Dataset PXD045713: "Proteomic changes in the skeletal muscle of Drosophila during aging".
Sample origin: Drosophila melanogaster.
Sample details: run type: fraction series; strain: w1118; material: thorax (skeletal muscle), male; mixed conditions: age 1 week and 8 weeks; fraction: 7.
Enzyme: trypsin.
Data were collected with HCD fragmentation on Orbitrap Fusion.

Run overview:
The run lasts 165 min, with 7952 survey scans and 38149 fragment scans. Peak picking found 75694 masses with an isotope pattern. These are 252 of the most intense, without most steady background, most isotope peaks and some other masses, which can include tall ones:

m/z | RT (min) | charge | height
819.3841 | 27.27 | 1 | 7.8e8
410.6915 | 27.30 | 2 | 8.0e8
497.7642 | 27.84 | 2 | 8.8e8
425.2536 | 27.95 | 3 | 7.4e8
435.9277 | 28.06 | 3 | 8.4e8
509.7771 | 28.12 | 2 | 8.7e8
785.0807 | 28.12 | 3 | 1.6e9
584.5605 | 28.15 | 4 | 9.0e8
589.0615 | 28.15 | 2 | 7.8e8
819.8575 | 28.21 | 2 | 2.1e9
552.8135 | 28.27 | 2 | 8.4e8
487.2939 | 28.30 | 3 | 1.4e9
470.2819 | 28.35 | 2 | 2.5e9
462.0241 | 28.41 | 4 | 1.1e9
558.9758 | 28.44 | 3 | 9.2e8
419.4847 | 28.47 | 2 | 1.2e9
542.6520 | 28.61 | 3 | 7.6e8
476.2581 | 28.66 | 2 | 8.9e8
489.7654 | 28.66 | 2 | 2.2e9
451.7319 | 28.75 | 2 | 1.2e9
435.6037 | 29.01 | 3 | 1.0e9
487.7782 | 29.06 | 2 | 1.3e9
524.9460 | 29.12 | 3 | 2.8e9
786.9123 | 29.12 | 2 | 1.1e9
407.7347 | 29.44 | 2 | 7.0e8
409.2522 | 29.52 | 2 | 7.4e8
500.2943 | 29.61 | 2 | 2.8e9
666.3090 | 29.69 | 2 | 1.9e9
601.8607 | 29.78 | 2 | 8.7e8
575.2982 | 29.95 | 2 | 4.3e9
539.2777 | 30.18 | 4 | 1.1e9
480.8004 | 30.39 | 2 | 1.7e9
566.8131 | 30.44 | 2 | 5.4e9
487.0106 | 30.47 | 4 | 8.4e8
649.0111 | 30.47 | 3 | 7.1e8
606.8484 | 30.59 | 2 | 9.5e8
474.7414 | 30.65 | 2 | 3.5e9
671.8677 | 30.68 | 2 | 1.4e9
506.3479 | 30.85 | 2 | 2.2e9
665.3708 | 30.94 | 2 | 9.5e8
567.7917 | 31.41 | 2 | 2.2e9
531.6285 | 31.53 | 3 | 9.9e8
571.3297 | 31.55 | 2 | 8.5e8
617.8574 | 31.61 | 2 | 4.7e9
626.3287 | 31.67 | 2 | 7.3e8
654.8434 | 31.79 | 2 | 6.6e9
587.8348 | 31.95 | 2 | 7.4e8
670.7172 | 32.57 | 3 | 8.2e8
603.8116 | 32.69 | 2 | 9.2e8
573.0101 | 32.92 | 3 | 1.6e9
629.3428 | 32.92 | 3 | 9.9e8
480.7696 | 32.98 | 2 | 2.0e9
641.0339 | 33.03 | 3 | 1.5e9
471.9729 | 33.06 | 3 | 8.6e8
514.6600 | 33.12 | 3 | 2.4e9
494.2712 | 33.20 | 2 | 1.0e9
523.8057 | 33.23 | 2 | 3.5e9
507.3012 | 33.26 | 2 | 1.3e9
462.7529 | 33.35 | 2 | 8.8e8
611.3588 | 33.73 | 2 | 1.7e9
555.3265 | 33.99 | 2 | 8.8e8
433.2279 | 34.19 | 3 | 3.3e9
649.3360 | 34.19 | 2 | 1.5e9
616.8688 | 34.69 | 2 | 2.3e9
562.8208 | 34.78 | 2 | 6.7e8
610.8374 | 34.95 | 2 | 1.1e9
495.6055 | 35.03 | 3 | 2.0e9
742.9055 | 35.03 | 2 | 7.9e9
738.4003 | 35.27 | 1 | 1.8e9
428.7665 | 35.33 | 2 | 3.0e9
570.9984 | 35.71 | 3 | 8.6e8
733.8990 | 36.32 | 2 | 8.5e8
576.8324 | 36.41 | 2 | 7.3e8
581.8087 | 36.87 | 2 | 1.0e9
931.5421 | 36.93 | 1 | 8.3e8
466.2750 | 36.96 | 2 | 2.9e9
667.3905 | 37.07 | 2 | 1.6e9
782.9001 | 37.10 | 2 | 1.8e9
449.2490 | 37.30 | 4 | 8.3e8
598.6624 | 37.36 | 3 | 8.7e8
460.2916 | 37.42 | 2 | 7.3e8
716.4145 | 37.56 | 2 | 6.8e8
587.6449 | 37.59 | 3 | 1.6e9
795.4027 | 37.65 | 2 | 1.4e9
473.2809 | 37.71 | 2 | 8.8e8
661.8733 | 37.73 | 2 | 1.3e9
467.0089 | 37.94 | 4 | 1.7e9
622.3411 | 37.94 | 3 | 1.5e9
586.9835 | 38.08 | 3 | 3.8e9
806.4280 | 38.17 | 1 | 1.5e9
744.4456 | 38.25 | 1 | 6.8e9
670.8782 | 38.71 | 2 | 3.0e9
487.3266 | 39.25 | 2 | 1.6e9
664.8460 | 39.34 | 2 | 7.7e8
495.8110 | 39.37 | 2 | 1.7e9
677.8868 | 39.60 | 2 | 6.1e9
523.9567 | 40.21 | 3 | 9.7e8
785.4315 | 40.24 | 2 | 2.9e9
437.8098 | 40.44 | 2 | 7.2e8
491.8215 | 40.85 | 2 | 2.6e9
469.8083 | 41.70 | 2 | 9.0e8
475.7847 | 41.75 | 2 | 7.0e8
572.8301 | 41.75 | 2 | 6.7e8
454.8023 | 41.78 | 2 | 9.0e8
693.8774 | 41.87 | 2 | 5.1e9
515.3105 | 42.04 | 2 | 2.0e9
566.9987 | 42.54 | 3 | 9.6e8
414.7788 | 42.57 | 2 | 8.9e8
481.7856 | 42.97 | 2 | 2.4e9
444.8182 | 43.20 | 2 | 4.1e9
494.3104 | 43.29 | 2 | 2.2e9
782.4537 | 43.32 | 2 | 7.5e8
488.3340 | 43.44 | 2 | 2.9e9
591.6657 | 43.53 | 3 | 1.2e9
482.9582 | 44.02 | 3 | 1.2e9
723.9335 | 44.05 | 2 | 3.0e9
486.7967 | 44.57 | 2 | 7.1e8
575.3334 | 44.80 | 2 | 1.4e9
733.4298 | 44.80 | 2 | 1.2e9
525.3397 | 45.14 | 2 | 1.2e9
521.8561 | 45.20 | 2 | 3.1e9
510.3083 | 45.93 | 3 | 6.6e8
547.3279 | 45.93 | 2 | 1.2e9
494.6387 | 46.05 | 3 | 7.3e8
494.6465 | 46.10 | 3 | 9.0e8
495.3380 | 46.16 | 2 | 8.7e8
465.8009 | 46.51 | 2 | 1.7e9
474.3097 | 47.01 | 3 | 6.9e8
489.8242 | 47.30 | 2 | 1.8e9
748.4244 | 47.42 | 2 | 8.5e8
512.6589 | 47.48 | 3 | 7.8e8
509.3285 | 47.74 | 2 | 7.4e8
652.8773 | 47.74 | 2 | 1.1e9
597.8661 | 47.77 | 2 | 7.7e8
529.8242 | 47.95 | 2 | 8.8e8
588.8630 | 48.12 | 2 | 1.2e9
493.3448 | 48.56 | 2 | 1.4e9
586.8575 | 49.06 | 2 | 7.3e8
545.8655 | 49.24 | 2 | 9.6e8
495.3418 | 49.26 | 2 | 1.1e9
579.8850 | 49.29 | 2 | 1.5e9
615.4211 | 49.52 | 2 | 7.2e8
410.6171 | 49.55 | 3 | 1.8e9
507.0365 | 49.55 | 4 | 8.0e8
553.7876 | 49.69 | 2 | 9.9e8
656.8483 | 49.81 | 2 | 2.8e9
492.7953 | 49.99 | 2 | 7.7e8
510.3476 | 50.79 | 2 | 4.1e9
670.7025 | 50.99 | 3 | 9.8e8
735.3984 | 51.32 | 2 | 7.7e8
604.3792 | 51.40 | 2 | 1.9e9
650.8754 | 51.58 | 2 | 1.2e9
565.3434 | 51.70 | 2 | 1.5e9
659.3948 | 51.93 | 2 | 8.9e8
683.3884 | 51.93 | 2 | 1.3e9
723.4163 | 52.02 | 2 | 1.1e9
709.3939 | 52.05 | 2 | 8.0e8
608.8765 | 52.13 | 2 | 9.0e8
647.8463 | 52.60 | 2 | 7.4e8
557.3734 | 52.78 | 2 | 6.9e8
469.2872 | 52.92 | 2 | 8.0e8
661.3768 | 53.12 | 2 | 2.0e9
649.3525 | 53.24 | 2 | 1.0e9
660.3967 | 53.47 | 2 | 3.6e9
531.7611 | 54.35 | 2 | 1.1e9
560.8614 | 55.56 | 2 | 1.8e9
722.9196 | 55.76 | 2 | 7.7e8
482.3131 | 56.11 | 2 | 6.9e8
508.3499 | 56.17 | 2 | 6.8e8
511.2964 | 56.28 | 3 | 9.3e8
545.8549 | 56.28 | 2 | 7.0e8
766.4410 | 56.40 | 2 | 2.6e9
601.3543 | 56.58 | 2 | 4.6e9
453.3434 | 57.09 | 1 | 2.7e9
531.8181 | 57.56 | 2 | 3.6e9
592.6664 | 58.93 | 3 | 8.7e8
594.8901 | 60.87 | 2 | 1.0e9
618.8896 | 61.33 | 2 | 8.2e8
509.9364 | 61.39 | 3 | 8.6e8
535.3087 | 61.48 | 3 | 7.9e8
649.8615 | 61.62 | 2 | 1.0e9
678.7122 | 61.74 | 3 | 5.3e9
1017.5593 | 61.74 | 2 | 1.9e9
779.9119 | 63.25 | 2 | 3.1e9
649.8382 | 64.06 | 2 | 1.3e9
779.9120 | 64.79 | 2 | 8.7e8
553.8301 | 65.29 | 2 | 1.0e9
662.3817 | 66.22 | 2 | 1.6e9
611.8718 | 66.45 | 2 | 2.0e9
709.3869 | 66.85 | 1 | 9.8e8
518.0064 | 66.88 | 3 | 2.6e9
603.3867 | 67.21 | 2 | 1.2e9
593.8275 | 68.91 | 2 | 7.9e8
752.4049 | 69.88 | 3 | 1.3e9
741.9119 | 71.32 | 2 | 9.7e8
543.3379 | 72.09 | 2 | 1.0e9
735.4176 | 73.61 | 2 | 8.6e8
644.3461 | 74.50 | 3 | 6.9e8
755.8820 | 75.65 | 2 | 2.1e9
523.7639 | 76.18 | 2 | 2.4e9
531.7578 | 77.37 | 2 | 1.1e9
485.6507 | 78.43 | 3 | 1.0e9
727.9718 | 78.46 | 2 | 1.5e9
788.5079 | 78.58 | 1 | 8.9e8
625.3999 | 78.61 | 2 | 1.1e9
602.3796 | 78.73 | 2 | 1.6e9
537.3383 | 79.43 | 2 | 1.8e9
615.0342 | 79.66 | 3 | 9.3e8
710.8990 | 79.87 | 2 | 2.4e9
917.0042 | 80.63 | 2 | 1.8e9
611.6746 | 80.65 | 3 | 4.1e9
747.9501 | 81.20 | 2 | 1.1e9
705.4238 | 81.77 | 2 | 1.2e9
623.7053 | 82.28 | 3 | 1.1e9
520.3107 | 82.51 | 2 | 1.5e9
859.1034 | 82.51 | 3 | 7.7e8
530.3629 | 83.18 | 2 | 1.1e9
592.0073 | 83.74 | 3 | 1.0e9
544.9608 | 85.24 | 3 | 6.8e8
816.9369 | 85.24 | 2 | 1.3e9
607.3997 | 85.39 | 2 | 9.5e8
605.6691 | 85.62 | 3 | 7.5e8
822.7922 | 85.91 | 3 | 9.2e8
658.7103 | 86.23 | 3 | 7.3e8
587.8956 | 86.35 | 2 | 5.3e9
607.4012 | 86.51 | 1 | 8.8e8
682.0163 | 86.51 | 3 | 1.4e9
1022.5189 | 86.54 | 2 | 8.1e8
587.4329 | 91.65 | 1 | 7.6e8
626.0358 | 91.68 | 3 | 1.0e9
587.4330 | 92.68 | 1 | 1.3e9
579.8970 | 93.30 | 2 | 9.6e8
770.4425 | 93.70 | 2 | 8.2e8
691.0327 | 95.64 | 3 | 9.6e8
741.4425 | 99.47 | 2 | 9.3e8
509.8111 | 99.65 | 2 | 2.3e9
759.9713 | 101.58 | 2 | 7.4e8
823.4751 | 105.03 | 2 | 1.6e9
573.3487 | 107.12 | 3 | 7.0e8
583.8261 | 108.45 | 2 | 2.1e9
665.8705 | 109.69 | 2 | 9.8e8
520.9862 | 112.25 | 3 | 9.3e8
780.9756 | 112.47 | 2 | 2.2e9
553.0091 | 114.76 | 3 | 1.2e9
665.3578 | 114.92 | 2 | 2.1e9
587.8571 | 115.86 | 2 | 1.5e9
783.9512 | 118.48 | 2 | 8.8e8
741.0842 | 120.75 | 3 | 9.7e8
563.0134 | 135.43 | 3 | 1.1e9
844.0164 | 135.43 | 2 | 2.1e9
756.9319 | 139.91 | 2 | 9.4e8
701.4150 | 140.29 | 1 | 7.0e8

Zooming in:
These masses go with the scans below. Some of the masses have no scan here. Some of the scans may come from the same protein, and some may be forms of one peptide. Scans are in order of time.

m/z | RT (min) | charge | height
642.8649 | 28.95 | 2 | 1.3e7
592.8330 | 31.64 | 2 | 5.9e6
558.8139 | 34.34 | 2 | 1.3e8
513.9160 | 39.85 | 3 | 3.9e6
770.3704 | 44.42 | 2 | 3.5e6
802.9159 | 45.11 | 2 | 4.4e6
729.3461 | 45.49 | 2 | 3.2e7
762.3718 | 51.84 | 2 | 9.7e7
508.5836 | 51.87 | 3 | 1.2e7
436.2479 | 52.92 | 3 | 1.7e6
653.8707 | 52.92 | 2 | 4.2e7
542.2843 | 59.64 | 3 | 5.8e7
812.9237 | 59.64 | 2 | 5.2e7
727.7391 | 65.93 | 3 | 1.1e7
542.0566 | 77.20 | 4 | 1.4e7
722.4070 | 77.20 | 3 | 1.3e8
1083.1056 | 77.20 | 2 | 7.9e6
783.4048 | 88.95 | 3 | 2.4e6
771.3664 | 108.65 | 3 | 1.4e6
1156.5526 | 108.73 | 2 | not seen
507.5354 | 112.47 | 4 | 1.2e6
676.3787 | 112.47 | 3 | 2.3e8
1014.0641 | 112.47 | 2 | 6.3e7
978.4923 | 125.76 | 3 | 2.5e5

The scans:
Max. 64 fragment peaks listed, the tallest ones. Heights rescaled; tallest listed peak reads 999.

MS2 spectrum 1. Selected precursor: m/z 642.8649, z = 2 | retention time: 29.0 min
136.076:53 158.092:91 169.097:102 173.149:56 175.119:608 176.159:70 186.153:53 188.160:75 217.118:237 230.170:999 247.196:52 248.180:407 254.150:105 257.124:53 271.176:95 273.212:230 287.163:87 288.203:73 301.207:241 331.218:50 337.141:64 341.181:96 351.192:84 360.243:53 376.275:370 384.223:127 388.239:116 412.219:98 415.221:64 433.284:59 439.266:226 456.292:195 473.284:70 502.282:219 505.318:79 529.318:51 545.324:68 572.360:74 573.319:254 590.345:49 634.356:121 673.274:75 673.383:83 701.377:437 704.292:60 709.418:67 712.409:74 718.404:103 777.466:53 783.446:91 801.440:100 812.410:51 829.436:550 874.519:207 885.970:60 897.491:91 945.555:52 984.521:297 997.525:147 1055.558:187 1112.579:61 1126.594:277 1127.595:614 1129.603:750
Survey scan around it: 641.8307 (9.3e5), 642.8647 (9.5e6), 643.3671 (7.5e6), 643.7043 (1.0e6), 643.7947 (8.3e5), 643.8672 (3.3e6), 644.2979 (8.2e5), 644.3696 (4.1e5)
Fragment assignments: y1+ at 175.12, y2+ at 288.20, y4+ at 456.29, y6+ at 712.41, y7+ at 783.45, y8+ at 897.49, y9+ at 984.52, b1+ at 301.21, b2+ at 388.24, b3+ at 502.28, b4+ at 573.32, b5+ at 701.38, b6+ at 829.44, b8+ at 997.53, y1-NH3+ at 158.09, y2-NH3+ at 271.18, y4-NH3+ at 439.27, b6-NH3+ at 812.41, a1+ at 273.21, a2+ at 360.24, a4+ at 545.32, a5+ at 673.38, a6+ at 801.44, prec-NH3++ at 634.36, whole tag at 230.17
Peptide: [TMT6plex]-ASNAQQPAIR, 0.99
Source protein: IP20458p (CG15778-RA, B3DMV2)

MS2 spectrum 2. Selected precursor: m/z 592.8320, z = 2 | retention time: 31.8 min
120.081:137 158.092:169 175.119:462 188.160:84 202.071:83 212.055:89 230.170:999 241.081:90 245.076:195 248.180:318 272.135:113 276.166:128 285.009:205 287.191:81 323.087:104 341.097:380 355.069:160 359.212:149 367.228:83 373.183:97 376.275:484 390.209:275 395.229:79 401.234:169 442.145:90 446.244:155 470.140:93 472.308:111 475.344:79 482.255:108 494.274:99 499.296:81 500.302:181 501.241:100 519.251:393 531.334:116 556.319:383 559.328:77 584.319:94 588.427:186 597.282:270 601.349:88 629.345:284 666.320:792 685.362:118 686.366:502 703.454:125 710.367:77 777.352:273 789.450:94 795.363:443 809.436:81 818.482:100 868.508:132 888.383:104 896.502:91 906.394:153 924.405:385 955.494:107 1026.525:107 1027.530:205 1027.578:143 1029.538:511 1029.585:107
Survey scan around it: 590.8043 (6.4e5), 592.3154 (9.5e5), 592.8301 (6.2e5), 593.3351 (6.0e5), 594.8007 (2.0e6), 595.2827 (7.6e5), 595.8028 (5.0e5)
Fragment assignments: y1+ at 175.12, y5+ at 499.30, y6+ at 556.32, y7+ at 685.36, b1+ at 287.19, b2+ at 401.23, b3+ at 500.30, b4+ at 629.35, b5+ at 686.37, b7+ at 896.50, y1-NH3+ at 158.09, y3-NH3+ at 272.14, a3+ at 472.31, a4+ at 601.35, a7+ at 868.51, prec-NH3++ at 584.32, whole tag at 230.17
Peptide: [TMT6plex]-GNVEGPIGGR, 0.99
Source protein: Uncharacterized protein, isoform G (Dmel\CG31145, A0A4D6K5D6)

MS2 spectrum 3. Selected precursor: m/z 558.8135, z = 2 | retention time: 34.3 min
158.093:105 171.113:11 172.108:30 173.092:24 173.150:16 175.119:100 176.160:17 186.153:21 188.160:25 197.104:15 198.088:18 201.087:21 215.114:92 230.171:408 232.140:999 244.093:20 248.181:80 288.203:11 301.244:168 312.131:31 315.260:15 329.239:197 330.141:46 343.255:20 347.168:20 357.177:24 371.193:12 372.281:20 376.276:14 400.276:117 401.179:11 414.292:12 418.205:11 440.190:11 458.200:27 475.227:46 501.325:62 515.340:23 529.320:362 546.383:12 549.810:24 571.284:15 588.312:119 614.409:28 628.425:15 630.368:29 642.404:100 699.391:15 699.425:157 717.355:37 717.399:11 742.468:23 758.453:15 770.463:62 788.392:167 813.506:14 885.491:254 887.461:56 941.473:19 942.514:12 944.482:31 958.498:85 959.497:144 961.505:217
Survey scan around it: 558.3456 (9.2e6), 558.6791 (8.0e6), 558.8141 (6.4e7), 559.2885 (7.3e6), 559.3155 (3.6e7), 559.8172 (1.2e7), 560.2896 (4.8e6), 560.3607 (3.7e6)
Fragment assignments: y1+ at 175.12, y2+ at 232.14, y3+ at 347.17, y4+ at 418.21, y5+ at 475.23, y6+ at 588.31, y7+ at 717.36, y8+ at 788.39, b1+ at 329.24, b2+ at 400.28, b3+ at 529.32, b4+ at 642.40, b5+ at 699.43, b6+ at 770.46, b7+ at 885.49, b8+ at 942.51, y1-NH3+ at 158.09, y2-NH3+ at 215.11, y3-NH3+ at 330.14, y4-NH3+ at 401.18, y5-NH3+ at 458.20, y6-NH3+ at 571.28, a1+ at 301.24, a2+ at 372.28, a3+ at 501.33, a4+ at 614.41, a6+ at 742.47, prec-H2O++ at 549.81, IG internal at 171.11, AE-CO internal at 173.09, AE internal at 201.09, GAD internal at 244.09, IGAD internal at 357.18, AEIG internal at 371.19, whole tag at 230.17
Peptide: [TMT6plex]-VAEIGADGR, 0.99
Source protein: Purine-rich binding protein-alpha, isoform B (Pur-alpha, Q9V4D9)

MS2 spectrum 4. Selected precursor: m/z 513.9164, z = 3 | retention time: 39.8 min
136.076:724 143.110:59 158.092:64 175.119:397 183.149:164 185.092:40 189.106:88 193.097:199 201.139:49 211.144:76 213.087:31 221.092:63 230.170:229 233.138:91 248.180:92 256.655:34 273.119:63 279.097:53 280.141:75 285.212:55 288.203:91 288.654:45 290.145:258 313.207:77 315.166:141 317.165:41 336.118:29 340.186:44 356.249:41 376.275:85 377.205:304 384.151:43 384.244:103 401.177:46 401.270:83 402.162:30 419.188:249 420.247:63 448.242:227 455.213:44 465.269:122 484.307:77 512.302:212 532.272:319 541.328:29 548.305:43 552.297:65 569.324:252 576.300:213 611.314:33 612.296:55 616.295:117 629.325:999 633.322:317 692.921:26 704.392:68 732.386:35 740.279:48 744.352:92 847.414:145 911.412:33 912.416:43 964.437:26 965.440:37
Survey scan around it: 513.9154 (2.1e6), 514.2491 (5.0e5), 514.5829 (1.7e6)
Fragment assignments: y1+ at 175.12, y2+ at 290.15, y3+ at 419.19, y4+ at 532.27, y5+ at 629.33, y5++ at 315.17, y6+ at 744.35, y8+ at 964.44, b1+ at 377.21, b2+ at 448.24, b3+ at 576.30, b4+ at 633.32, b6+ at 911.41, y1-NH3+ at 158.09, y2-NH3+ at 273.12, y3-H2O+ at 401.18, y3-NH3+ at 402.16, y5-H2O+ at 611.31, y5-NH3+ at 612.30, b2-CH4SO+ at 384.24, b3-CH4SO+ at 512.30, b4-CH4SO+ at 569.32, b4-NH3+ at 616.30, b5-CH4SO+ at 732.39, b6-CH4SO+ at 847.41, a2+ at 420.25, a3+ at 548.31, PL-CO internal at 183.15, DP-CO internal at 185.09, GY-CO internal at 193.10, PL internal at 211.14, DP internal at 213.09, GY internal at 221.09, YD internal at 279.10, GYD internal at 336.12, PLE internal at 340.19, DPLE internal at 455.21, immonium Y at 136.08, whole tag at 230.17
Peptide: [TMT6plex]-M[Oxidation]AQGYDPLEDR, 0.99
Source protein: GH09380p1 (Dmel\CG42376, B7Z107)

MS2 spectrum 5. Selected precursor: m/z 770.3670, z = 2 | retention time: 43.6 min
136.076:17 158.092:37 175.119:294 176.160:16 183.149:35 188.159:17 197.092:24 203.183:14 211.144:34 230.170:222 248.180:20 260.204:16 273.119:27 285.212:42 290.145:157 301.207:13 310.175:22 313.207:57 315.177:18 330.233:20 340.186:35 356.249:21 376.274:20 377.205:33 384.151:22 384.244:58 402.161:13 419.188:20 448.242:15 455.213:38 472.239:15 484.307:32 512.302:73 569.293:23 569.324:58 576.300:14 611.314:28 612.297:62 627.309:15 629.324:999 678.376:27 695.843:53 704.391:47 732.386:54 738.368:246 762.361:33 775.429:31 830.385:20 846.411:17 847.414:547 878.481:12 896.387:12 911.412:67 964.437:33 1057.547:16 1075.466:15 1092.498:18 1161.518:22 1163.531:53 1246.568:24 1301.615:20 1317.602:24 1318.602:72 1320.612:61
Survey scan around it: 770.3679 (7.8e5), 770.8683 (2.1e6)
Same neutral mass as scan 4, in a different charge state, but 4 min later. The peaks in common include scan 4's b2+, b3+, b6+, y1+, y2+, y3+, y5+ and y8+.
Fragment assignments: y1+ at 175.12, y2+ at 290.15, y3+ at 419.19, y5+ at 629.32, y8+ at 964.44, y9+ at 1092.50, y10+ at 1163.53, b1+ at 377.21, b2+ at 448.24, b3+ at 576.30, b6+ at 911.41, y1-NH3+ at 158.09, y2-NH3+ at 273.12, y3-NH3+ at 402.16, y5-H2O+ at 611.31, y5-NH3+ at 612.30, y9-NH3+ at 1075.47, b2-CH4SO+ at 384.24, b3-CH4SO+ at 512.30, b4-CH4SO+ at 569.32, b5-CH4SO+ at 732.39, b6-CH4SO+ at 847.41, b8-CH4SO+ at 1057.55, b10-CH4SO+ at 1301.62, prec-CH4SO++ at 738.37, PL-CO internal at 183.15, PL internal at 211.14, PLE internal at 340.19, DPLE internal at 455.21, immonium Y at 136.08, whole tag at 230.17
Peptide: [TMT6plex]-M[Oxidation]AQGYDPLEDR, 0.99
Source protein: GH09380p1 (Dmel\CG42376, B7Z107)

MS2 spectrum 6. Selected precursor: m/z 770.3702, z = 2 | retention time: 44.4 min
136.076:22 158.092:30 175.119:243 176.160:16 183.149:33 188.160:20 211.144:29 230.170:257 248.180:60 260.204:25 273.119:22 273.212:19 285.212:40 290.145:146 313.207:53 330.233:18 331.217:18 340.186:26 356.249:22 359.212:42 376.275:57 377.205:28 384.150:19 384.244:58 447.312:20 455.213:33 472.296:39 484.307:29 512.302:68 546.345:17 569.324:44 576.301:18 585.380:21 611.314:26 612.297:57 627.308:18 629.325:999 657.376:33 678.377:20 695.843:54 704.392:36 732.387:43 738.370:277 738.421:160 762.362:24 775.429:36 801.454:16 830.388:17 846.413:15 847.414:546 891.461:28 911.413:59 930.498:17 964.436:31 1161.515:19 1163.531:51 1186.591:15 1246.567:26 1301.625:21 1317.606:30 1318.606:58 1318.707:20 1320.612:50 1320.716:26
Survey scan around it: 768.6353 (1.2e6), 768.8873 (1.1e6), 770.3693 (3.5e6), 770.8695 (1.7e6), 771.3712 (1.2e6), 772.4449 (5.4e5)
Same neutral mass as scan 4, in a different charge state, but 5 min later. Recurring here: scan 4's b1+, b3+, b6+, y1+, y2+, y5+ and y8+.
Fragment assignments: y1+ at 175.12, y2+ at 290.15, y5+ at 629.33, y8+ at 964.44, y10+ at 1163.53, b1+ at 377.21, b3+ at 576.30, b6+ at 911.41, y1-NH3+ at 158.09, y2-NH3+ at 273.12, y5-H2O+ at 611.31, y5-NH3+ at 612.30, b2-CH4SO+ at 384.24, b3-CH4SO+ at 512.30, b4-CH4SO+ at 569.32, b5-CH4SO+ at 732.39, b6-CH4SO+ at 847.41, b9-CH4SO+ at 1186.59, b10-CH4SO+ at 1301.63, prec-CH4SO++ at 738.37, PLE internal at 340.19, DPLE internal at 455.21, immonium Y at 136.08, whole tag at 230.17
Peptide: [TMT6plex]-M[Oxidation]AQGYDPLEDR, 0.99
Source protein: GH09380p1 (Dmel\CG42376, B7Z107)

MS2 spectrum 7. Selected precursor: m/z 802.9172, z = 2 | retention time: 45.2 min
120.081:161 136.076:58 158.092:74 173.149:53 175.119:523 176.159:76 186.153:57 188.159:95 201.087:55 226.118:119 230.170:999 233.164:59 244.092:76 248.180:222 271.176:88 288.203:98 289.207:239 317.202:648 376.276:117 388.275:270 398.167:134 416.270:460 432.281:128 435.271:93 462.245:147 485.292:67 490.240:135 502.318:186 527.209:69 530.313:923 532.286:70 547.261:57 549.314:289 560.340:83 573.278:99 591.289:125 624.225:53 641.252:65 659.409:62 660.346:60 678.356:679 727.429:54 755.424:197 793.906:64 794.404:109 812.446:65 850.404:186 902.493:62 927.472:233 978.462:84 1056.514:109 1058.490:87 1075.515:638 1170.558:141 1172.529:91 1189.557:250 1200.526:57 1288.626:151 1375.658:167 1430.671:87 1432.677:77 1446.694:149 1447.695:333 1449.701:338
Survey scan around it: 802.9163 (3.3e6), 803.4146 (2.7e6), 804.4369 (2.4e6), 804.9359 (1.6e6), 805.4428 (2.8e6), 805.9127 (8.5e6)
Fragment assignments: y1+ at 175.12, y2+ at 288.20, y3+ at 435.27, y4+ at 549.31, y5+ at 678.36, y7+ at 850.40, y8+ at 978.46, y9+ at 1075.52, y10+ at 1189.56, y11+ at 1288.63, b1+ at 317.20, b2+ at 416.27, b3+ at 530.31, b5+ at 755.42, b6+ at 812.45, b7+ at 927.47, b8+ at 1056.51, b9+ at 1170.56, y1-NH3+ at 158.09, y2-NH3+ at 271.18, y4-NH3+ at 532.29, y5-H2O+ at 660.35, y9-NH3+ at 1058.49, y10-NH3+ at 1172.53, a1+ at 289.21, a2+ at 388.28, a3+ at 502.32, a5+ at 727.43, prec-H2O++ at 793.91, prec-NH3++ at 794.40, PQ internal at 226.12, EN internal at 244.09, PQGD internal at 398.17, PQGDE internal at 527.21, PQGDEN internal at 641.25, immonium F at 120.08, whole tag at 230.17
Peptide: [TMT6plex]-SVNPQGDENFIR, 0.99
Source protein: BTB-protein-VII, isoform G (BtbVII, B7Z045)

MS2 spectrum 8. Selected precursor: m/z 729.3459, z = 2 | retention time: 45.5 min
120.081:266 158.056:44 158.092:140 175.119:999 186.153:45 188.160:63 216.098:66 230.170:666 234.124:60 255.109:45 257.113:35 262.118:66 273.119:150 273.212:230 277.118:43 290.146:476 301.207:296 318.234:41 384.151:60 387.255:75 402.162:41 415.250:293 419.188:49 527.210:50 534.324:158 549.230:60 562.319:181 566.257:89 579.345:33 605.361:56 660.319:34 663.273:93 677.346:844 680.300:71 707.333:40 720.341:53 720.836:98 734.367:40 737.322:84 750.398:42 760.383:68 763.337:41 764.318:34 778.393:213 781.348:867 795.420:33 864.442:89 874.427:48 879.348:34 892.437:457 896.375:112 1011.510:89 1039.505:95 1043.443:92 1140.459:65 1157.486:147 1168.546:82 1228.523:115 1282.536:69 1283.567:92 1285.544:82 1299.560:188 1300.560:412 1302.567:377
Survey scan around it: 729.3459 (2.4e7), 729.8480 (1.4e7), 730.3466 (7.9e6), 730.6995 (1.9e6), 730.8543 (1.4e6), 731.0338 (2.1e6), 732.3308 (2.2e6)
Fragment assignments: y1+ at 175.12, y2+ at 290.15, y3+ at 419.19, y4+ at 566.26, y5+ at 680.30, y6+ at 781.35, y7+ at 896.38, y8+ at 1043.44, y9+ at 1157.49, b1+ at 301.21, b2+ at 415.25, b3+ at 562.32, b4+ at 677.35, b5+ at 778.39, b6+ at 892.44, b7+ at 1039.51, b8+ at 1168.55, b9+ at 1283.57, y1-NH3+ at 158.09, y2-NH3+ at 273.12, y3-NH3+ at 402.16, y4-NH3+ at 549.23, y5-NH3+ at 663.27, y6-H2O+ at 763.34, y6-NH3+ at 764.32, y7-NH3+ at 879.35, y9-NH3+ at 1140.46, b4-NH3+ at 660.32, b5-H2O+ at 760.38, b6-H2O+ at 874.43, a1+ at 273.21, a2+ at 387.26, a3+ at 534.32, a5+ at 750.40, a6+ at 864.44, a7+ at 1011.51, prec-H2O++ at 720.34, prec-NH3++ at 720.84, TN internal at 216.10, NF-CO internal at 234.12, NF internal at 262.12, FE internal at 277.12, immonium F at 120.08, whole tag at 230.17
Peptide: [TMT6plex]-ANFDTNFEDR, 0.99
Source protein: Cytoplasmic FMR1-interacting protein (Cyfip, Q9VF87)

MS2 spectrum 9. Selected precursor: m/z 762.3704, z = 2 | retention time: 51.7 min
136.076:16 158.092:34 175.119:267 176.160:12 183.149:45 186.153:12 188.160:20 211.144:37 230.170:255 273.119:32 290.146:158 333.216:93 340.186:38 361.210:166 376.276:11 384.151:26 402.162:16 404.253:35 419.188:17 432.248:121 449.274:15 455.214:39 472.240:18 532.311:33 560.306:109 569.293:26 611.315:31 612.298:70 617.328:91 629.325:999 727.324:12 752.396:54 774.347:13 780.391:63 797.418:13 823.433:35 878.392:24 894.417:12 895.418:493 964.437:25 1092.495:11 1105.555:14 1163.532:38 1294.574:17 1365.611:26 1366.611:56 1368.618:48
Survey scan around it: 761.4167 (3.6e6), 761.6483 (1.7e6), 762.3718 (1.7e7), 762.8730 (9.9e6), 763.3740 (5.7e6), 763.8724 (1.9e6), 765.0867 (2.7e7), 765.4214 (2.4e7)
Compared with scan 5, this peptide measures about 15.99 Da lighter. Recurring here: scan 5's y1+, y2+, y3+, y5+, y8+, y9+ and y10+. Moved by the same mass: scan 5's b1+ to 361.21, b2+ to 432.25, b3+ to 560.31, b6+ to 895.42.
Fragment assignments: y1+ at 175.12, y2+ at 290.15, y3+ at 419.19, y5+ at 629.33, y8+ at 964.44, y9+ at 1092.50, y10+ at 1163.53, b1+ at 361.21, b2+ at 432.25, b3+ at 560.31, b4+ at 617.33, b5+ at 780.39, b6+ at 895.42, b8+ at 1105.56, y1-NH3+ at 158.09, y2-NH3+ at 273.12, y3-NH3+ at 402.16, y5-H2O+ at 611.32, y5-NH3+ at 612.30, y6-NH3+ at 727.32, b6-NH3+ at 878.39, a1+ at 333.22, a2+ at 404.25, a3+ at 532.31, a5+ at 752.40, PL-CO internal at 183.15, PL internal at 211.14, PLE internal at 340.19, DPLE internal at 455.21, immonium Y at 136.08, whole tag at 230.17
Peptide: [TMT6plex]-MAQGYDPLEDR, 0.99
Source protein: GH09380p1 (Dmel\CG42376, B7Z107)

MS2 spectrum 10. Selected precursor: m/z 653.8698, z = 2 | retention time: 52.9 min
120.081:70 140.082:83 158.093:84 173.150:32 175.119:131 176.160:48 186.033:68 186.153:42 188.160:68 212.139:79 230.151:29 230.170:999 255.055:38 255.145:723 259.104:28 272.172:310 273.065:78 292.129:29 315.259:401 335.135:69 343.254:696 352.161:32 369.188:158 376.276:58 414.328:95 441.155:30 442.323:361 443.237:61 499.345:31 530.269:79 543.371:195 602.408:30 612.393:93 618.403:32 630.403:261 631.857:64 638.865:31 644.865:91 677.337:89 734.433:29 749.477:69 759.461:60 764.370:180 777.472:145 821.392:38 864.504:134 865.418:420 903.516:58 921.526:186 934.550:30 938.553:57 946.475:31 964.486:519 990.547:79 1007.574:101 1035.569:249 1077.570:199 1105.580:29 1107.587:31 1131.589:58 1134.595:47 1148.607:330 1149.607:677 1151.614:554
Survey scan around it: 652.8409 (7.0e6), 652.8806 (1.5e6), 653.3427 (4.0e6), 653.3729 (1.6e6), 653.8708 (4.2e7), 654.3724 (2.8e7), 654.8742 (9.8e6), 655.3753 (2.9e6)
Fragment assignments: y1+ at 175.12, y2+ at 272.17, y4+ at 443.24, y5+ at 530.27, y6+ at 677.34, y7+ at 764.37, y8+ at 865.42, y9+ at 964.49, b1+ at 343.25, b2+ at 442.32, b3+ at 543.37, b4+ at 630.40, b5+ at 777.47, b6+ at 864.50, b7+ at 921.53, b8+ at 1035.57, y1-NH3+ at 158.09, y2-NH3+ at 255.15, y3-NH3+ at 369.19, y9-H2O+ at 946.48, b4-H2O+ at 612.39, b5-H2O+ at 759.46, b7-H2O+ at 903.52, a1+ at 315.26, a2+ at 414.33, a4+ at 602.41, a5+ at 749.48, a8+ at 1007.57, prec-H2O++ at 644.87, SGN internal at 259.10, FSG internal at 292.13, immonium F at 120.08, whole tag at 230.17
Peptide: [TMT6plex]-LVTSFSGNPR, 0.99
Source protein: Ketimine reductase mu-crystallin (Dmel\CG4872, Q8SY58)

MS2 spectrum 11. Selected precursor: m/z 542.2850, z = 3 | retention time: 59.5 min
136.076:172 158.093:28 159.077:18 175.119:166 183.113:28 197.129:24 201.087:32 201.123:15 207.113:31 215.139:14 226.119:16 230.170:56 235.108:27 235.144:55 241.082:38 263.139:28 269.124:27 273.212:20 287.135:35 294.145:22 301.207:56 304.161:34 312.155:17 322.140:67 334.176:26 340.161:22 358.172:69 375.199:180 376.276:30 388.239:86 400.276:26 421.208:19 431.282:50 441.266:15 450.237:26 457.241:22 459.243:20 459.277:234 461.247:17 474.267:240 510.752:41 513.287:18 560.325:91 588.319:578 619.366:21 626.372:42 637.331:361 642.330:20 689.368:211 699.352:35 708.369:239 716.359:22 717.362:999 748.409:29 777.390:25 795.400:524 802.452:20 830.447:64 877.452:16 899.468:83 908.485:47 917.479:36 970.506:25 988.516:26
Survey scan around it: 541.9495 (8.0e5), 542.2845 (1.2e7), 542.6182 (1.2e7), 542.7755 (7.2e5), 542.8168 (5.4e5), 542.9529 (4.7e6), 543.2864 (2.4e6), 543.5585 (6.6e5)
Fragment assignments: y1+ at 175.12, y2+ at 304.16, y3+ at 375.20, y4+ at 474.27, y5+ at 637.33, y6+ at 708.37, y7+ at 795.40, y8+ at 908.49, b1+ at 301.21, b2+ at 388.24, b3+ at 459.28, b4+ at 588.32, b5+ at 717.36, b6+ at 830.45, b7+ at 917.48, b8+ at 988.52, y1-NH3+ at 158.09, y2-NH3+ at 287.14, y3-NH3+ at 358.17, y4-NH3+ at 457.24, y7-H2O+ at 777.39, y9-NH3++ at 510.75, b3-H2O+ at 441.27, b5-H2O+ at 699.35, b7-H2O+ at 899.47, b8-H2O+ at 970.51, a1+ at 273.21, a3+ at 431.28, a4+ at 560.33, a5+ at 689.37, a6+ at 802.45, SA internal at 159.08, IS-H2O internal at 183.11, AE internal at 201.09, IS internal at 201.12, AY-CO internal at 207.11, AY internal at 235.11, YV-CO internal at 235.14, YV internal at 263.14, SAY internal at 322.14, AYV internal at 334.18, SAYV internal at 421.21, immonium Y at 136.08, whole tag at 230.17
Peptide: [TMT6plex]-ASAEEISAYVAER, 0.99
Source protein: Luciferin 4-monooxygenase (pdgy, Q9VXZ8)

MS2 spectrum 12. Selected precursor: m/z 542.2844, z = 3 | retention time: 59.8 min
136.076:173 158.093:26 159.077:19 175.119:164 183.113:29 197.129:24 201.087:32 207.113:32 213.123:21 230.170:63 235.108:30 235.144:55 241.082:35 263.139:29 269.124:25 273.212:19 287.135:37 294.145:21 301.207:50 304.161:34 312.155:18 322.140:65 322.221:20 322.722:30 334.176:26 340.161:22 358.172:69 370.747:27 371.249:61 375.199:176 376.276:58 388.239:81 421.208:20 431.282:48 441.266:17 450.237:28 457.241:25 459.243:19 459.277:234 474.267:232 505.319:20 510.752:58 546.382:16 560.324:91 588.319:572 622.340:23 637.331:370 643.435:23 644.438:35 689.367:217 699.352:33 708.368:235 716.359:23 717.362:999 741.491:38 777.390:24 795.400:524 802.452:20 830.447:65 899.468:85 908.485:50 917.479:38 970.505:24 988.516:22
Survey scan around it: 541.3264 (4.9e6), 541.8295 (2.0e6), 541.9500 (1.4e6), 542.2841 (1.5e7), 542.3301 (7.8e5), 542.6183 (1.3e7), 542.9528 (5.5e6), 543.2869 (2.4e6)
The same precursor as scan 11 and at about the same time. Recurring here: that scan's y1+, y2+, y3+, y4+, y5+, y6+, y7+ and y8+.
Fragment assignments: y1+ at 175.12, y2+ at 304.16, y3+ at 375.20, y4+ at 474.27, y5+ at 637.33, y6+ at 708.37, y7+ at 795.40, y8+ at 908.49, b1+ at 301.21, b2+ at 388.24, b3+ at 459.28, b4+ at 588.32, b5+ at 717.36, b6+ at 830.45, b7+ at 917.48, b8+ at 988.52, y1-NH3+ at 158.09, y2-NH3+ at 287.14, y3-NH3+ at 358.17, y4-NH3+ at 457.24, y7-H2O+ at 777.39, y9-NH3++ at 510.75, b3-H2O+ at 441.27, b5-H2O+ at 699.35, b7-H2O+ at 899.47, b8-H2O+ at 970.51, a1+ at 273.21, a3+ at 431.28, a4+ at 560.32, a5+ at 689.37, a6+ at 802.45, SA internal at 159.08, AE internal at 201.09, AY-CO internal at 207.11, AY internal at 235.11, YV-CO internal at 235.14, YV internal at 263.14, SAY internal at 322.14, AYV internal at 334.18, SAYV internal at 421.21, immonium Y at 136.08, whole tag at 230.17
Peptide: [TMT6plex]-ASAEEISAYVAER, 0.99
Source protein: Luciferin 4-monooxygenase (pdgy, Q9VXZ8)

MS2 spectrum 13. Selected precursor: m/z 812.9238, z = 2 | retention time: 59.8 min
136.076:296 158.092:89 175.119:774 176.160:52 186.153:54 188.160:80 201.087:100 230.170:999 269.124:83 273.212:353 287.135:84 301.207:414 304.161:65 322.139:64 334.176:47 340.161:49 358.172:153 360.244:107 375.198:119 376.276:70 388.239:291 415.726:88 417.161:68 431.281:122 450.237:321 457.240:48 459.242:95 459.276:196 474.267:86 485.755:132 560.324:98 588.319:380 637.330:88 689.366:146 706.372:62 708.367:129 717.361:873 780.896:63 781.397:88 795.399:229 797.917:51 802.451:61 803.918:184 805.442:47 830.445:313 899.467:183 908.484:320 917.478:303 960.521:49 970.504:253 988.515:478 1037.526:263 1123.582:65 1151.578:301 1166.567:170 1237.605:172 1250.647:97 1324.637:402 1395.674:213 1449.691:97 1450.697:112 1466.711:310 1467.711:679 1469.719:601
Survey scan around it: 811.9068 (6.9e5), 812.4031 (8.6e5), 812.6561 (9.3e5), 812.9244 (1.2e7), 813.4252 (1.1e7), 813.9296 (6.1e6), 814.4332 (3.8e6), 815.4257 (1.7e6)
The same neutral mass as scan 11, at another charge and at about the same time. Recurring here: scan 11's y1+, y2+, y3+, y4+, y5+, y6+, y7+ and y8+.
Fragment assignments: y1+ at 175.12, y2+ at 304.16, y3+ at 375.20, y4+ at 474.27, y5+ at 637.33, y6+ at 708.37, y7+ at 795.40, y8+ at 908.48, y9+ at 1037.53, y10+ at 1166.57, y11+ at 1237.61, y12+ at 1324.64, b1+ at 301.21, b2+ at 388.24, b3+ at 459.28, b4+ at 588.32, b5+ at 717.36, b6+ at 830.45, b7+ at 917.48, b8+ at 988.52, b9+ at 1151.58, b10+ at 1250.65, y1-NH3+ at 158.09, y2-NH3+ at 287.14, y3-NH3+ at 358.17, y4-NH3+ at 457.24, b7-H2O+ at 899.47, b8-H2O+ at 970.50, a1+ at 273.21, a2+ at 360.24, a3+ at 431.28, a4+ at 560.32, a5+ at 689.37, a6+ at 802.45, a8+ at 960.52, a9+ at 1123.58, prec-H2O++ at 803.92, AE internal at 201.09, SAY internal at 322.14, AYV internal at 334.18, SAEE internal at 417.16, immonium Y at 136.08, whole tag at 230.17
Peptide: [TMT6plex]-ASAEEISAYVAER, 0.99
Source protein: Luciferin 4-monooxygenase (pdgy, Q9VXZ8)

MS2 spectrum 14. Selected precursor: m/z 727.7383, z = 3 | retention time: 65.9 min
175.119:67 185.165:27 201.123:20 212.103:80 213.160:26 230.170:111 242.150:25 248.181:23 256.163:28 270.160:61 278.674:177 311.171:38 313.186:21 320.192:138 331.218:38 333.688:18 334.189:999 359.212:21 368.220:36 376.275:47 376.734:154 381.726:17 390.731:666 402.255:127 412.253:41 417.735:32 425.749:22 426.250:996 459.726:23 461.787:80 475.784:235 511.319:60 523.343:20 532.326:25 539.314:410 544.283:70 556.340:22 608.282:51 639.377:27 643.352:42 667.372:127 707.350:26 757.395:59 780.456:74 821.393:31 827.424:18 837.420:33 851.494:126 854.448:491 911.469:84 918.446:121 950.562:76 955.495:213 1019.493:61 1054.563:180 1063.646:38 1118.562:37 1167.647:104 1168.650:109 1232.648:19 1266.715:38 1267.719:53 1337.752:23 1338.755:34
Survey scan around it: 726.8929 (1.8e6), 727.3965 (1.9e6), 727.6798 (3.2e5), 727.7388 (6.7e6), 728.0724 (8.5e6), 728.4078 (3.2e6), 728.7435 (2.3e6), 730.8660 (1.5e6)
Fragment assignments: y1+ at 175.12, y5+ at 608.28, y6+ at 707.35, y7+ at 821.39, y8+ at 918.45, y8++ at 459.73, y9+ at 1019.49, y10+ at 1118.56, b1+ at 331.22, b2+ at 402.26, b3+ at 539.31, b3++ at 270.16, b4+ at 667.37, b4++ at 334.19, b5+ at 780.46, b5++ at 390.73, b6+ at 851.49, b6++ at 426.25, b7+ at 950.56, b7++ at 475.78, b8+ at 1063.65, b8++ at 532.33, y5-CH4SO+ at 544.28, y6-CH4SO+ at 643.35, y7-CH4SO+ at 757.40, y8-CH4SO+ at 854.45, y9-CH4SO+ at 955.50, y10-CH4SO+ at 1054.56, y11-CH4SO+ at 1167.65, y12-CH4SO+ at 1266.72, y13-CH4SO+ at 1337.75, b5-H2O++ at 381.73, b6-NH3++ at 417.74, a3+ at 511.32, a4+ at 639.38, VL-CO internal at 185.17, VT internal at 201.12, PN internal at 212.10, VL internal at 213.16, QL internal at 242.15, PNV internal at 311.17, QLA internal at 313.19, QLAV internal at 412.25, whole tag at 230.17, y11-CH4SO+ isotope at 1168.65, y12-CH4SO+ isotope at 1267.72, y13-CH4SO+ isotope at 1338.76
Peptide: [TMT6plex]-TAHQLAVLVTPNVSQAM[Oxidation]R, 0.99
Source protein: glycogenin glucosyltransferase (Gyg, A0A0B4LFW5)

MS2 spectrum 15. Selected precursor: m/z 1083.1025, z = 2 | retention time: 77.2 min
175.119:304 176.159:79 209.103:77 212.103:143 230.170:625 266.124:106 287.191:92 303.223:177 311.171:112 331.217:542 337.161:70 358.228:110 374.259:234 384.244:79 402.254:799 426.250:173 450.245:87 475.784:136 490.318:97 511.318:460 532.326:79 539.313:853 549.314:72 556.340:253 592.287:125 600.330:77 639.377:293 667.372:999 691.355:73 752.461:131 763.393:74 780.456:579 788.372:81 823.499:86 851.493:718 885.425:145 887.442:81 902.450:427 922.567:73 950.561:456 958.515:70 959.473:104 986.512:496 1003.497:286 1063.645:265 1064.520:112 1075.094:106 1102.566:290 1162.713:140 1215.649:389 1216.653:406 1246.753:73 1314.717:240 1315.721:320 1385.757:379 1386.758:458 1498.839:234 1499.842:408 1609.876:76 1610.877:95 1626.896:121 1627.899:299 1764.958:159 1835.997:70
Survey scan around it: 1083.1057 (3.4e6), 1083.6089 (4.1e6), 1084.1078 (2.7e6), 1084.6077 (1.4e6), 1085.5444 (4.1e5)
Against scan 14, the neutral mass is about 16.00 Da lighter. Recurring here: that scan's b2+, b3+, b4+, b5+, b6+, b7+, b8+ and y1+. Shifted by that mass: that scan's y5+ to 592.29, y6+ to 691.36, y8+ to 902.45, y9+ to 1003.50, y10+ to 1102.57.
Fragment assignments: y1+ at 175.12, y5+ at 592.29, y6+ at 691.36, y8+ at 902.45, y9+ at 1003.50, y10+ at 1102.57, y11+ at 1215.65, y12+ at 1314.72, y13+ at 1385.76, y14+ at 1498.84, y15+ at 1626.90, b1+ at 331.22, b2+ at 402.25, b3+ at 539.31, b4+ at 667.37, b5+ at 780.46, b6+ at 851.49, b7+ at 950.56, b8+ at 1063.65, b9+ at 1162.71, y7-NH3+ at 788.37, y8-NH3+ at 885.43, y15-NH3+ at 1609.88, b2-H2O+ at 384.24, a1+ at 303.22, a2+ at 374.26, a3+ at 511.32, a4+ at 639.38, a5+ at 752.46, a6+ at 823.50, a7+ at 922.57, AH internal at 209.10, PN internal at 212.10, HQ internal at 266.12, PNV internal at 311.17, AHQ internal at 337.16, AHQL internal at 450.25, whole tag at 230.17, y11+ isotope at 1216.65, y12+ isotope at 1315.72, y13+ isotope at 1386.76, y14+ isotope at 1499.84, y15-NH3+ isotope at 1610.88
Peptide: [TMT6plex]-TAHQLAVLVTPNVSQAMR, 0.99
Source protein: glycogenin glucosyltransferase (Gyg, A0A0B4LFW5)

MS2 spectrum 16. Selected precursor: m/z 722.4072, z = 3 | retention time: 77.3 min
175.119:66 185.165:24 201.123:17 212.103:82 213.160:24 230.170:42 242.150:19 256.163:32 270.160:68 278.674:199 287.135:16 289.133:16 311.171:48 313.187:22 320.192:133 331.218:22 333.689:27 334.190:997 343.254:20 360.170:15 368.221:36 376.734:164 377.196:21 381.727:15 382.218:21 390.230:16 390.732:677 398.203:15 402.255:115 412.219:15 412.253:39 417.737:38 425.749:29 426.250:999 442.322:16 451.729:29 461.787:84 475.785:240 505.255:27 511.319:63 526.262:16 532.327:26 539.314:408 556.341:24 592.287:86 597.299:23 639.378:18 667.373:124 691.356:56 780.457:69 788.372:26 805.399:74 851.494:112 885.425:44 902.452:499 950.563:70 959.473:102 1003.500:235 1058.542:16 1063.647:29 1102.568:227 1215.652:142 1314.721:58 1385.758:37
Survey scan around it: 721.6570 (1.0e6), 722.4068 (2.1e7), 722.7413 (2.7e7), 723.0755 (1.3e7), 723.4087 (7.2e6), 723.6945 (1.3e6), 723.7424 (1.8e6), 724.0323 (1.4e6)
The same neutral mass as scan 15, in a different charge state and at about the same time. The peaks in common include that scan's y5+, y6+, y8+, y9+, y10+, y11+, y12+ and y13+.
Fragment assignments: y1+ at 175.12, y3+ at 377.20, y4+ at 505.26, y5+ at 592.29, y6+ at 691.36, y7+ at 805.40, y8+ at 902.45, y8++ at 451.73, y9+ at 1003.50, y10+ at 1102.57, y11+ at 1215.65, y12+ at 1314.72, y13+ at 1385.76, b1+ at 331.22, b2+ at 402.26, b3+ at 539.31, b3++ at 270.16, b4+ at 667.37, b4++ at 334.19, b5+ at 780.46, b5++ at 390.73, b6+ at 851.49, b6++ at 426.25, b7+ at 950.56, b7++ at 475.79, b8+ at 1063.65, b8++ at 532.33, y2-NH3+ at 289.13, y3-NH3+ at 360.17, y7-NH3+ at 788.37, y8-NH3+ at 885.43, b5-H2O++ at 381.73, b5-NH3++ at 382.22, b6-NH3++ at 417.74, a3+ at 511.32, a4+ at 639.38, VL-CO internal at 185.17, VT internal at 201.12, PN internal at 212.10, VL internal at 213.16, QL internal at 242.15, SQA internal at 287.14, PNV internal at 311.17, QLA internal at 313.19, PNVS internal at 398.20, VTPN internal at 412.22, QLAV internal at 412.25, PNVSQ internal at 526.26, PNVSQA internal at 597.30, whole tag at 230.17
Peptide: [TMT6plex]-TAHQLAVLVTPNVSQAMR, 0.99
Source protein: glycogenin glucosyltransferase (Gyg, A0A0B4LFW5)

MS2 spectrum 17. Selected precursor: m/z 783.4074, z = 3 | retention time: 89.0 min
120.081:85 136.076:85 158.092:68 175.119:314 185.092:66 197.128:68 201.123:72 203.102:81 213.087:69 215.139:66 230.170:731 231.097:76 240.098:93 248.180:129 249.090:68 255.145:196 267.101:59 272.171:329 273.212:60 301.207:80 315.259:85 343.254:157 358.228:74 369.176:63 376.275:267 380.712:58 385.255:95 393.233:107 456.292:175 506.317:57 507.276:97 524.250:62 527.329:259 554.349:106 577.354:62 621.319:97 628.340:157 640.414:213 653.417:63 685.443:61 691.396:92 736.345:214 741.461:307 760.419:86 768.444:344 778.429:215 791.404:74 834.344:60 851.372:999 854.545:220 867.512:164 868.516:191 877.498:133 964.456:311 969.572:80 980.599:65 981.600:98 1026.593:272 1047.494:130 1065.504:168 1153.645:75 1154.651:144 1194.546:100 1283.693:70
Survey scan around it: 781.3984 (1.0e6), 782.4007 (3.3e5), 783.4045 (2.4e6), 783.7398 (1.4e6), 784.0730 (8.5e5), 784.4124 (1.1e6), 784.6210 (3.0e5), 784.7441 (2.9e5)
Fragment assignments: y1+ at 175.12, y2+ at 272.17, y3+ at 385.26, y4+ at 456.29, y5+ at 527.33, y6+ at 640.41, y7+ at 741.46, y8+ at 854.55, y9+ at 969.57, y10+ at 1026.59, y11+ at 1154.65, y12+ at 1283.69, b1+ at 393.23, b2+ at 507.28, b3+ at 621.32, b4+ at 736.35, b5+ at 851.37, b6+ at 964.46, b7+ at 1065.50, b8+ at 1194.55, y1-NH3+ at 158.09, y2-NH3+ at 255.15, b5-NH3+ at 834.34, b7-H2O+ at 1047.49, LT-H2O internal at 197.13, TE-CO internal at 203.10, TE-H2O internal at 213.09, LT internal at 215.14, TE internal at 231.10, immonium Y at 136.08, whole tag at 230.17
Peptide: [TMT6plex]-YNNDDLTEQGDLTLAAIPR, 0.90
Source protein: RE16047p (Dmel\CG8097, Q9VXT0)

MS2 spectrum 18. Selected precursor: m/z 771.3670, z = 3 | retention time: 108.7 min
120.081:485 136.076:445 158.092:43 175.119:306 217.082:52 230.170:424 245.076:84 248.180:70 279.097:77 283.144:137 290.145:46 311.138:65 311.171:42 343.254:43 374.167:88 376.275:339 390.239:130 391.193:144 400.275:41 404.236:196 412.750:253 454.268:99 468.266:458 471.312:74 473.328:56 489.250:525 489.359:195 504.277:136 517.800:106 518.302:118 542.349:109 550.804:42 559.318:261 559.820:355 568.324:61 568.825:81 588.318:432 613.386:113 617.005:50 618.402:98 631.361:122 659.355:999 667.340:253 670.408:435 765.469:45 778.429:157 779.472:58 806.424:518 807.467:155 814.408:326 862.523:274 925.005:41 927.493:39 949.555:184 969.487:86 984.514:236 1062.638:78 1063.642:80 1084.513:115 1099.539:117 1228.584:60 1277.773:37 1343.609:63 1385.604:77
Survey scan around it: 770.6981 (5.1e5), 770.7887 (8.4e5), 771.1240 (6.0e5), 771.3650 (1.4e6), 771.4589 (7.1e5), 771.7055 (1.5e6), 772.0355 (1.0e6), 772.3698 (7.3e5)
Fragment assignments: y1+ at 175.12, y2+ at 290.15, y3+ at 391.19, y4+ at 504.28, y5+ at 667.34, y6+ at 814.41, y7+ at 927.49, y8+ at 984.51, y9+ at 1099.54, y10+ at 1228.58, y11+ at 1343.61, b3+ at 489.25, b4+ at 588.32, b5+ at 659.36, b6+ at 806.42, b7+ at 969.49, b8+ at 1084.51, b11+ at 1385.60, y1-NH3+ at 158.09, y3-NH3+ at 374.17, a5+ at 631.36, a6+ at 778.43, TD internal at 217.08, DE internal at 245.08, YD internal at 279.10, FY-CO internal at 283.14, FY internal at 311.14, immonium F at 120.08, immonium Y at 136.08, whole tag at 230.17
Peptide: [TMT6plex]-SGDVAFYDEDGLFYITDR, 0.99
Source protein: Luciferin 4-monooxygenase (pdgy, Q9VXZ8)
Another precursor seems to contribute: [TMT6plex]-GLAAAGHQVTIISPFELK[TMT6plex] (3+, m/z 770.79): y1+ at 376.28, b2+ at 400.28, b3+ at 471.31, y2+ at 489.36, b4+ at 542.35, b5+ at 613.39, y3+ at 618.40, b6+ at 670.41, y4+ at 765.47, b7+ at 807.47, y5+ at 862.52, y6+ at 949.56, y7+ at 1062.64

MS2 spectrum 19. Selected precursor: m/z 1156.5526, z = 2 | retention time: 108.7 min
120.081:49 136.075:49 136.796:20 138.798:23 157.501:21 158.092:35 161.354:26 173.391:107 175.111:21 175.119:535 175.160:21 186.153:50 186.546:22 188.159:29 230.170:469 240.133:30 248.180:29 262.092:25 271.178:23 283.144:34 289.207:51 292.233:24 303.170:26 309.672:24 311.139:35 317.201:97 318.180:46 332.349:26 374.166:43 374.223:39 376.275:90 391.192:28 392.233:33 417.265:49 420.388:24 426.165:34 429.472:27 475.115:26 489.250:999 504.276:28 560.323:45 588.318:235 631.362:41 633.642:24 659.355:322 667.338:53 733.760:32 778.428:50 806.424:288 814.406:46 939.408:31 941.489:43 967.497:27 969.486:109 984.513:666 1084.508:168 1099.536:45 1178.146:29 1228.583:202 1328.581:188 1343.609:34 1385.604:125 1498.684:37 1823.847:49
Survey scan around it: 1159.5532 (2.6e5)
The same neutral mass as scan 18, at another charge and at about the same time. Recurring here: scan 18's y3+, y4+, y5+, y6+, y8+, y9+, y10+ and y11+.
Fragment assignments: y1+ at 175.12, y3+ at 391.19, y4+ at 504.28, y5+ at 667.34, y6+ at 814.41, y8+ at 984.51, y9+ at 1099.54, y10+ at 1228.58, y11+ at 1343.61, y15+ at 1823.85, b1+ at 317.20, b2+ at 374.22, b3+ at 489.25, b4+ at 588.32, b5+ at 659.36, b6+ at 806.42, b7+ at 969.49, b8+ at 1084.51, b10+ at 1328.58, b11+ at 1385.60, b12+ at 1498.68, y1-NH3+ at 158.09, y3-NH3+ at 374.17, a1+ at 289.21, a4+ at 560.32, a5+ at 631.36, a6+ at 778.43, a7+ at 941.49, FY-CO internal at 283.14, FY internal at 311.14, VAF internal at 318.18, FYD internal at 426.17, immonium F at 120.08, immonium Y at 136.08, whole tag at 230.17
Peptide: [TMT6plex]-SGDVAFYDEDGLFYITDR, 0.99
Source protein: Luciferin 4-monooxygenase (pdgy, Q9VXZ8)

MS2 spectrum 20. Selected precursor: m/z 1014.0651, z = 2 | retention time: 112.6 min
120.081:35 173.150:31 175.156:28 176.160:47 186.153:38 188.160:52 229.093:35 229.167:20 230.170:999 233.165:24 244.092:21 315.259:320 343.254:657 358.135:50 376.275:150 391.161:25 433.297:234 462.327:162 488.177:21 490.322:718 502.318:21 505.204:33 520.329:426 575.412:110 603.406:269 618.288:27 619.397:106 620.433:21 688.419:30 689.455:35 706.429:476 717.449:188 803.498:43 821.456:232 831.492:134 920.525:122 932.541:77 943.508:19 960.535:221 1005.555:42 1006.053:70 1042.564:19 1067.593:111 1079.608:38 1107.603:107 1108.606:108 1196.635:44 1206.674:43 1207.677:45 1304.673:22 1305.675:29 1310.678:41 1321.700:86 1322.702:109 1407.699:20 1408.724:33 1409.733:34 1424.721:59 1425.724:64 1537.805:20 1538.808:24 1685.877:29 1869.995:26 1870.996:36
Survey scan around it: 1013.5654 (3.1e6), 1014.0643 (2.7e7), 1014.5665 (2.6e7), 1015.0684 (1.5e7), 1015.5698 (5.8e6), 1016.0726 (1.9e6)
Fragment assignments: y1+ at 376.28, y2+ at 433.30, y3+ at 520.33, y4+ at 619.40, y5+ at 706.43, y6+ at 821.46, y7+ at 920.53, y8+ at 1067.59, y9+ at 1196.64, y10+ at 1310.68, y11+ at 1424.72, y12+ at 1537.81, b1+ at 343.25, b2+ at 490.32, b3+ at 603.41, b4+ at 717.45, b5+ at 831.49, b6+ at 960.54, b7+ at 1107.60, b8+ at 1206.67, b9+ at 1321.70, b10+ at 1408.72, y3-H2O+ at 502.32, y5-H2O+ at 688.42, y11-NH3+ at 1407.70, b6-NH3+ at 943.51, b9-NH3+ at 1304.67, a1+ at 315.26, a2+ at 462.33, a3+ at 575.41, a4+ at 689.46, a5+ at 803.50, a6+ at 932.54, a7+ at 1079.61, prec-NH3++ at 1005.56, NN internal at 229.09, NE internal at 244.09, NNE internal at 358.14, NEF internal at 391.16, NNEF internal at 505.20, immonium F at 120.08, whole tag at 230.17, prec-NH3++ isotope at 1006.05, b7+ isotope at 1108.61, b8+ isotope at 1207.68, b9-NH3+ isotope at 1305.68, b9+ isotope at 1322.70, b10+ isotope at 1409.73, y11+ isotope at 1425.72, y12+ isotope at 1538.81
Peptide: [TMT6plex]-LFINNEFVDSVSGK[TMT6plex], 0.99
Source protein: Uncharacterized protein, isoform B (CT19744, A0A0B4K6I6)

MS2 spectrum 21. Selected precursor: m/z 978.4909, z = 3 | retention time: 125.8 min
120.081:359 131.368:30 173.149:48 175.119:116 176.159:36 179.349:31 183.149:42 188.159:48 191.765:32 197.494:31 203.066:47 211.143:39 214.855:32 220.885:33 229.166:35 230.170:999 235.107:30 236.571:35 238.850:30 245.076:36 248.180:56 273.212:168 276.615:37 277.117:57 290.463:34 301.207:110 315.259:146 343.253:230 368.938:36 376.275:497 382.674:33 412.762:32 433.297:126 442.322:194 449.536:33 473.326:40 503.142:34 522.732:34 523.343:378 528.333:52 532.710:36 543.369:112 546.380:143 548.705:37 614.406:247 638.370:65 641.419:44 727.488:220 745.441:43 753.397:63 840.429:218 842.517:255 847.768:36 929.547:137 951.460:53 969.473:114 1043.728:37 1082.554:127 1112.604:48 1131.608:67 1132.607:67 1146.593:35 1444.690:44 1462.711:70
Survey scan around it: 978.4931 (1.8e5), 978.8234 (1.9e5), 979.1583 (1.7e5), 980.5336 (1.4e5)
Fragment assignments: y1+ at 376.28, y2+ at 523.34, y3+ at 638.37, y4+ at 753.40, y5+ at 840.43, y6+ at 969.47, y7+ at 1082.55, b1+ at 343.25, b2+ at 442.32, b3+ at 543.37, b4+ at 614.41, b5+ at 727.49, b6+ at 842.52, b7+ at 929.55, b9+ at 1131.61, b12+ at 1462.71, y6-H2O+ at 951.46, b12-H2O+ at 1444.69, a1+ at 315.26, DS internal at 203.07, DE internal at 245.08, FE internal at 277.12, immonium F at 120.08, whole tag at 230.17, b9+ isotope at 1132.61
Peptide: [TMT6plex]-IVTALDSSDESDFEILESDDFK[TMT6plex], 0.99
Source protein: RE18169p (Dmel\CG12576, Q9VR57)

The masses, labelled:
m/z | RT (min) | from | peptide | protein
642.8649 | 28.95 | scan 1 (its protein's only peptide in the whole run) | [TMT6plex]-ASNAQQPAIR | IP20458p (B3DMV2) (rests on one peptide)
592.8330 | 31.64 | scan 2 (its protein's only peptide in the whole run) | [TMT6plex]-GNVEGPIGGR | Uncharacterized protein, isoform G (A0A4D6K5D6) (rests on one peptide)
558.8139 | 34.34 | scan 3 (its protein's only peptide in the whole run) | [TMT6plex]-VAEIGADGR | Pur-alpha (rests on one peptide)
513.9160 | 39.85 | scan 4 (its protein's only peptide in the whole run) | [TMT6plex]-M[Oxidation]AQGYDPLEDR | GH09380p1 (B7Z107) (rests on one peptide)
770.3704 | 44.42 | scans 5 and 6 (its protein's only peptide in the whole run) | [TMT6plex]-M[Oxidation]AQGYDPLEDR | GH09380p1 (B7Z107) (rests on one peptide)
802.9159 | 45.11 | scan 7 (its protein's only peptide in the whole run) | [TMT6plex]-SVNPQGDENFIR | BtbVII (rests on one peptide)
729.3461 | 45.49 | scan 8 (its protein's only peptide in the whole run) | [TMT6plex]-ANFDTNFEDR | Cyfip (rests on one peptide)
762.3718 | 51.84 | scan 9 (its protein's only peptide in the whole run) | [TMT6plex]-MAQGYDPLEDR | GH09380p1 (B7Z107) (rests on one peptide)
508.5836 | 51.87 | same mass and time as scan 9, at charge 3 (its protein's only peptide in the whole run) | [TMT6plex]-MAQGYDPLEDR | GH09380p1 (B7Z107) (rests on one peptide)
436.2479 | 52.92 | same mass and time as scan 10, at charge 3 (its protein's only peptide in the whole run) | [TMT6plex]-LVTSFSGNPR | Ketimine reductase mu-crystallin (Q8SY58) (rests on one peptide)
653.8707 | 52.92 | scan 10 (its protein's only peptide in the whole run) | [TMT6plex]-LVTSFSGNPR | Ketimine reductase mu-crystallin (Q8SY58) (rests on one peptide)
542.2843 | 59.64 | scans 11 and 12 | [TMT6plex]-ASAEEISAYVAER | pdgy
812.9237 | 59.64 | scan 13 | [TMT6plex]-ASAEEISAYVAER | pdgy
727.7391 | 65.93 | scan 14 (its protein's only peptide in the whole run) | [TMT6plex]-TAHQLAVLVTPNVSQAM[Oxidation]R | Gyg (rests on one peptide)
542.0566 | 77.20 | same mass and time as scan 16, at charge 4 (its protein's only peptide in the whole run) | [TMT6plex]-TAHQLAVLVTPNVSQAMR | Gyg (rests on one peptide)
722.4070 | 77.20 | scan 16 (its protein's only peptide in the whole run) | [TMT6plex]-TAHQLAVLVTPNVSQAMR | Gyg (rests on one peptide)
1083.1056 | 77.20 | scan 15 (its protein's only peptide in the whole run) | [TMT6plex]-TAHQLAVLVTPNVSQAMR | Gyg (rests on one peptide)
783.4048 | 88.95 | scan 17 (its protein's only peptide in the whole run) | [TMT6plex]-YNNDDLTEQGDLTLAAIPR | RE16047p (Q9VXT0) (rests on one peptide)
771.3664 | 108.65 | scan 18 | [TMT6plex]-SGDVAFYDEDGLFYITDR | pdgy
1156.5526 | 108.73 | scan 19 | [TMT6plex]-SGDVAFYDEDGLFYITDR | pdgy
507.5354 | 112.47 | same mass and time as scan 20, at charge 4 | [TMT6plex]-LFINNEFVDSVSGK[TMT6plex] | Uncharacterized protein, isoform B (A0A0B4K6I6)
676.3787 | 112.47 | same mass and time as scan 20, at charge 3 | [TMT6plex]-LFINNEFVDSVSGK[TMT6plex] | Uncharacterized protein, isoform B (A0A0B4K6I6)
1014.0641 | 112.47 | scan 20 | [TMT6plex]-LFINNEFVDSVSGK[TMT6plex] | Uncharacterized protein, isoform B (A0A0B4K6I6)
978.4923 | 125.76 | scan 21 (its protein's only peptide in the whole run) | [TMT6plex]-IVTALDSSDESDFEILESDDFK[TMT6plex] | RE18169p (Q9VR57) (rests on one peptide)

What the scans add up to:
- Scans 11, 12, 13, 18 and 19: 2 peptides of Luciferin 4-monooxygenase (pdgy, Q9VXZ8). These scans cover residues 476-493 and 549-561 of its 597 residues.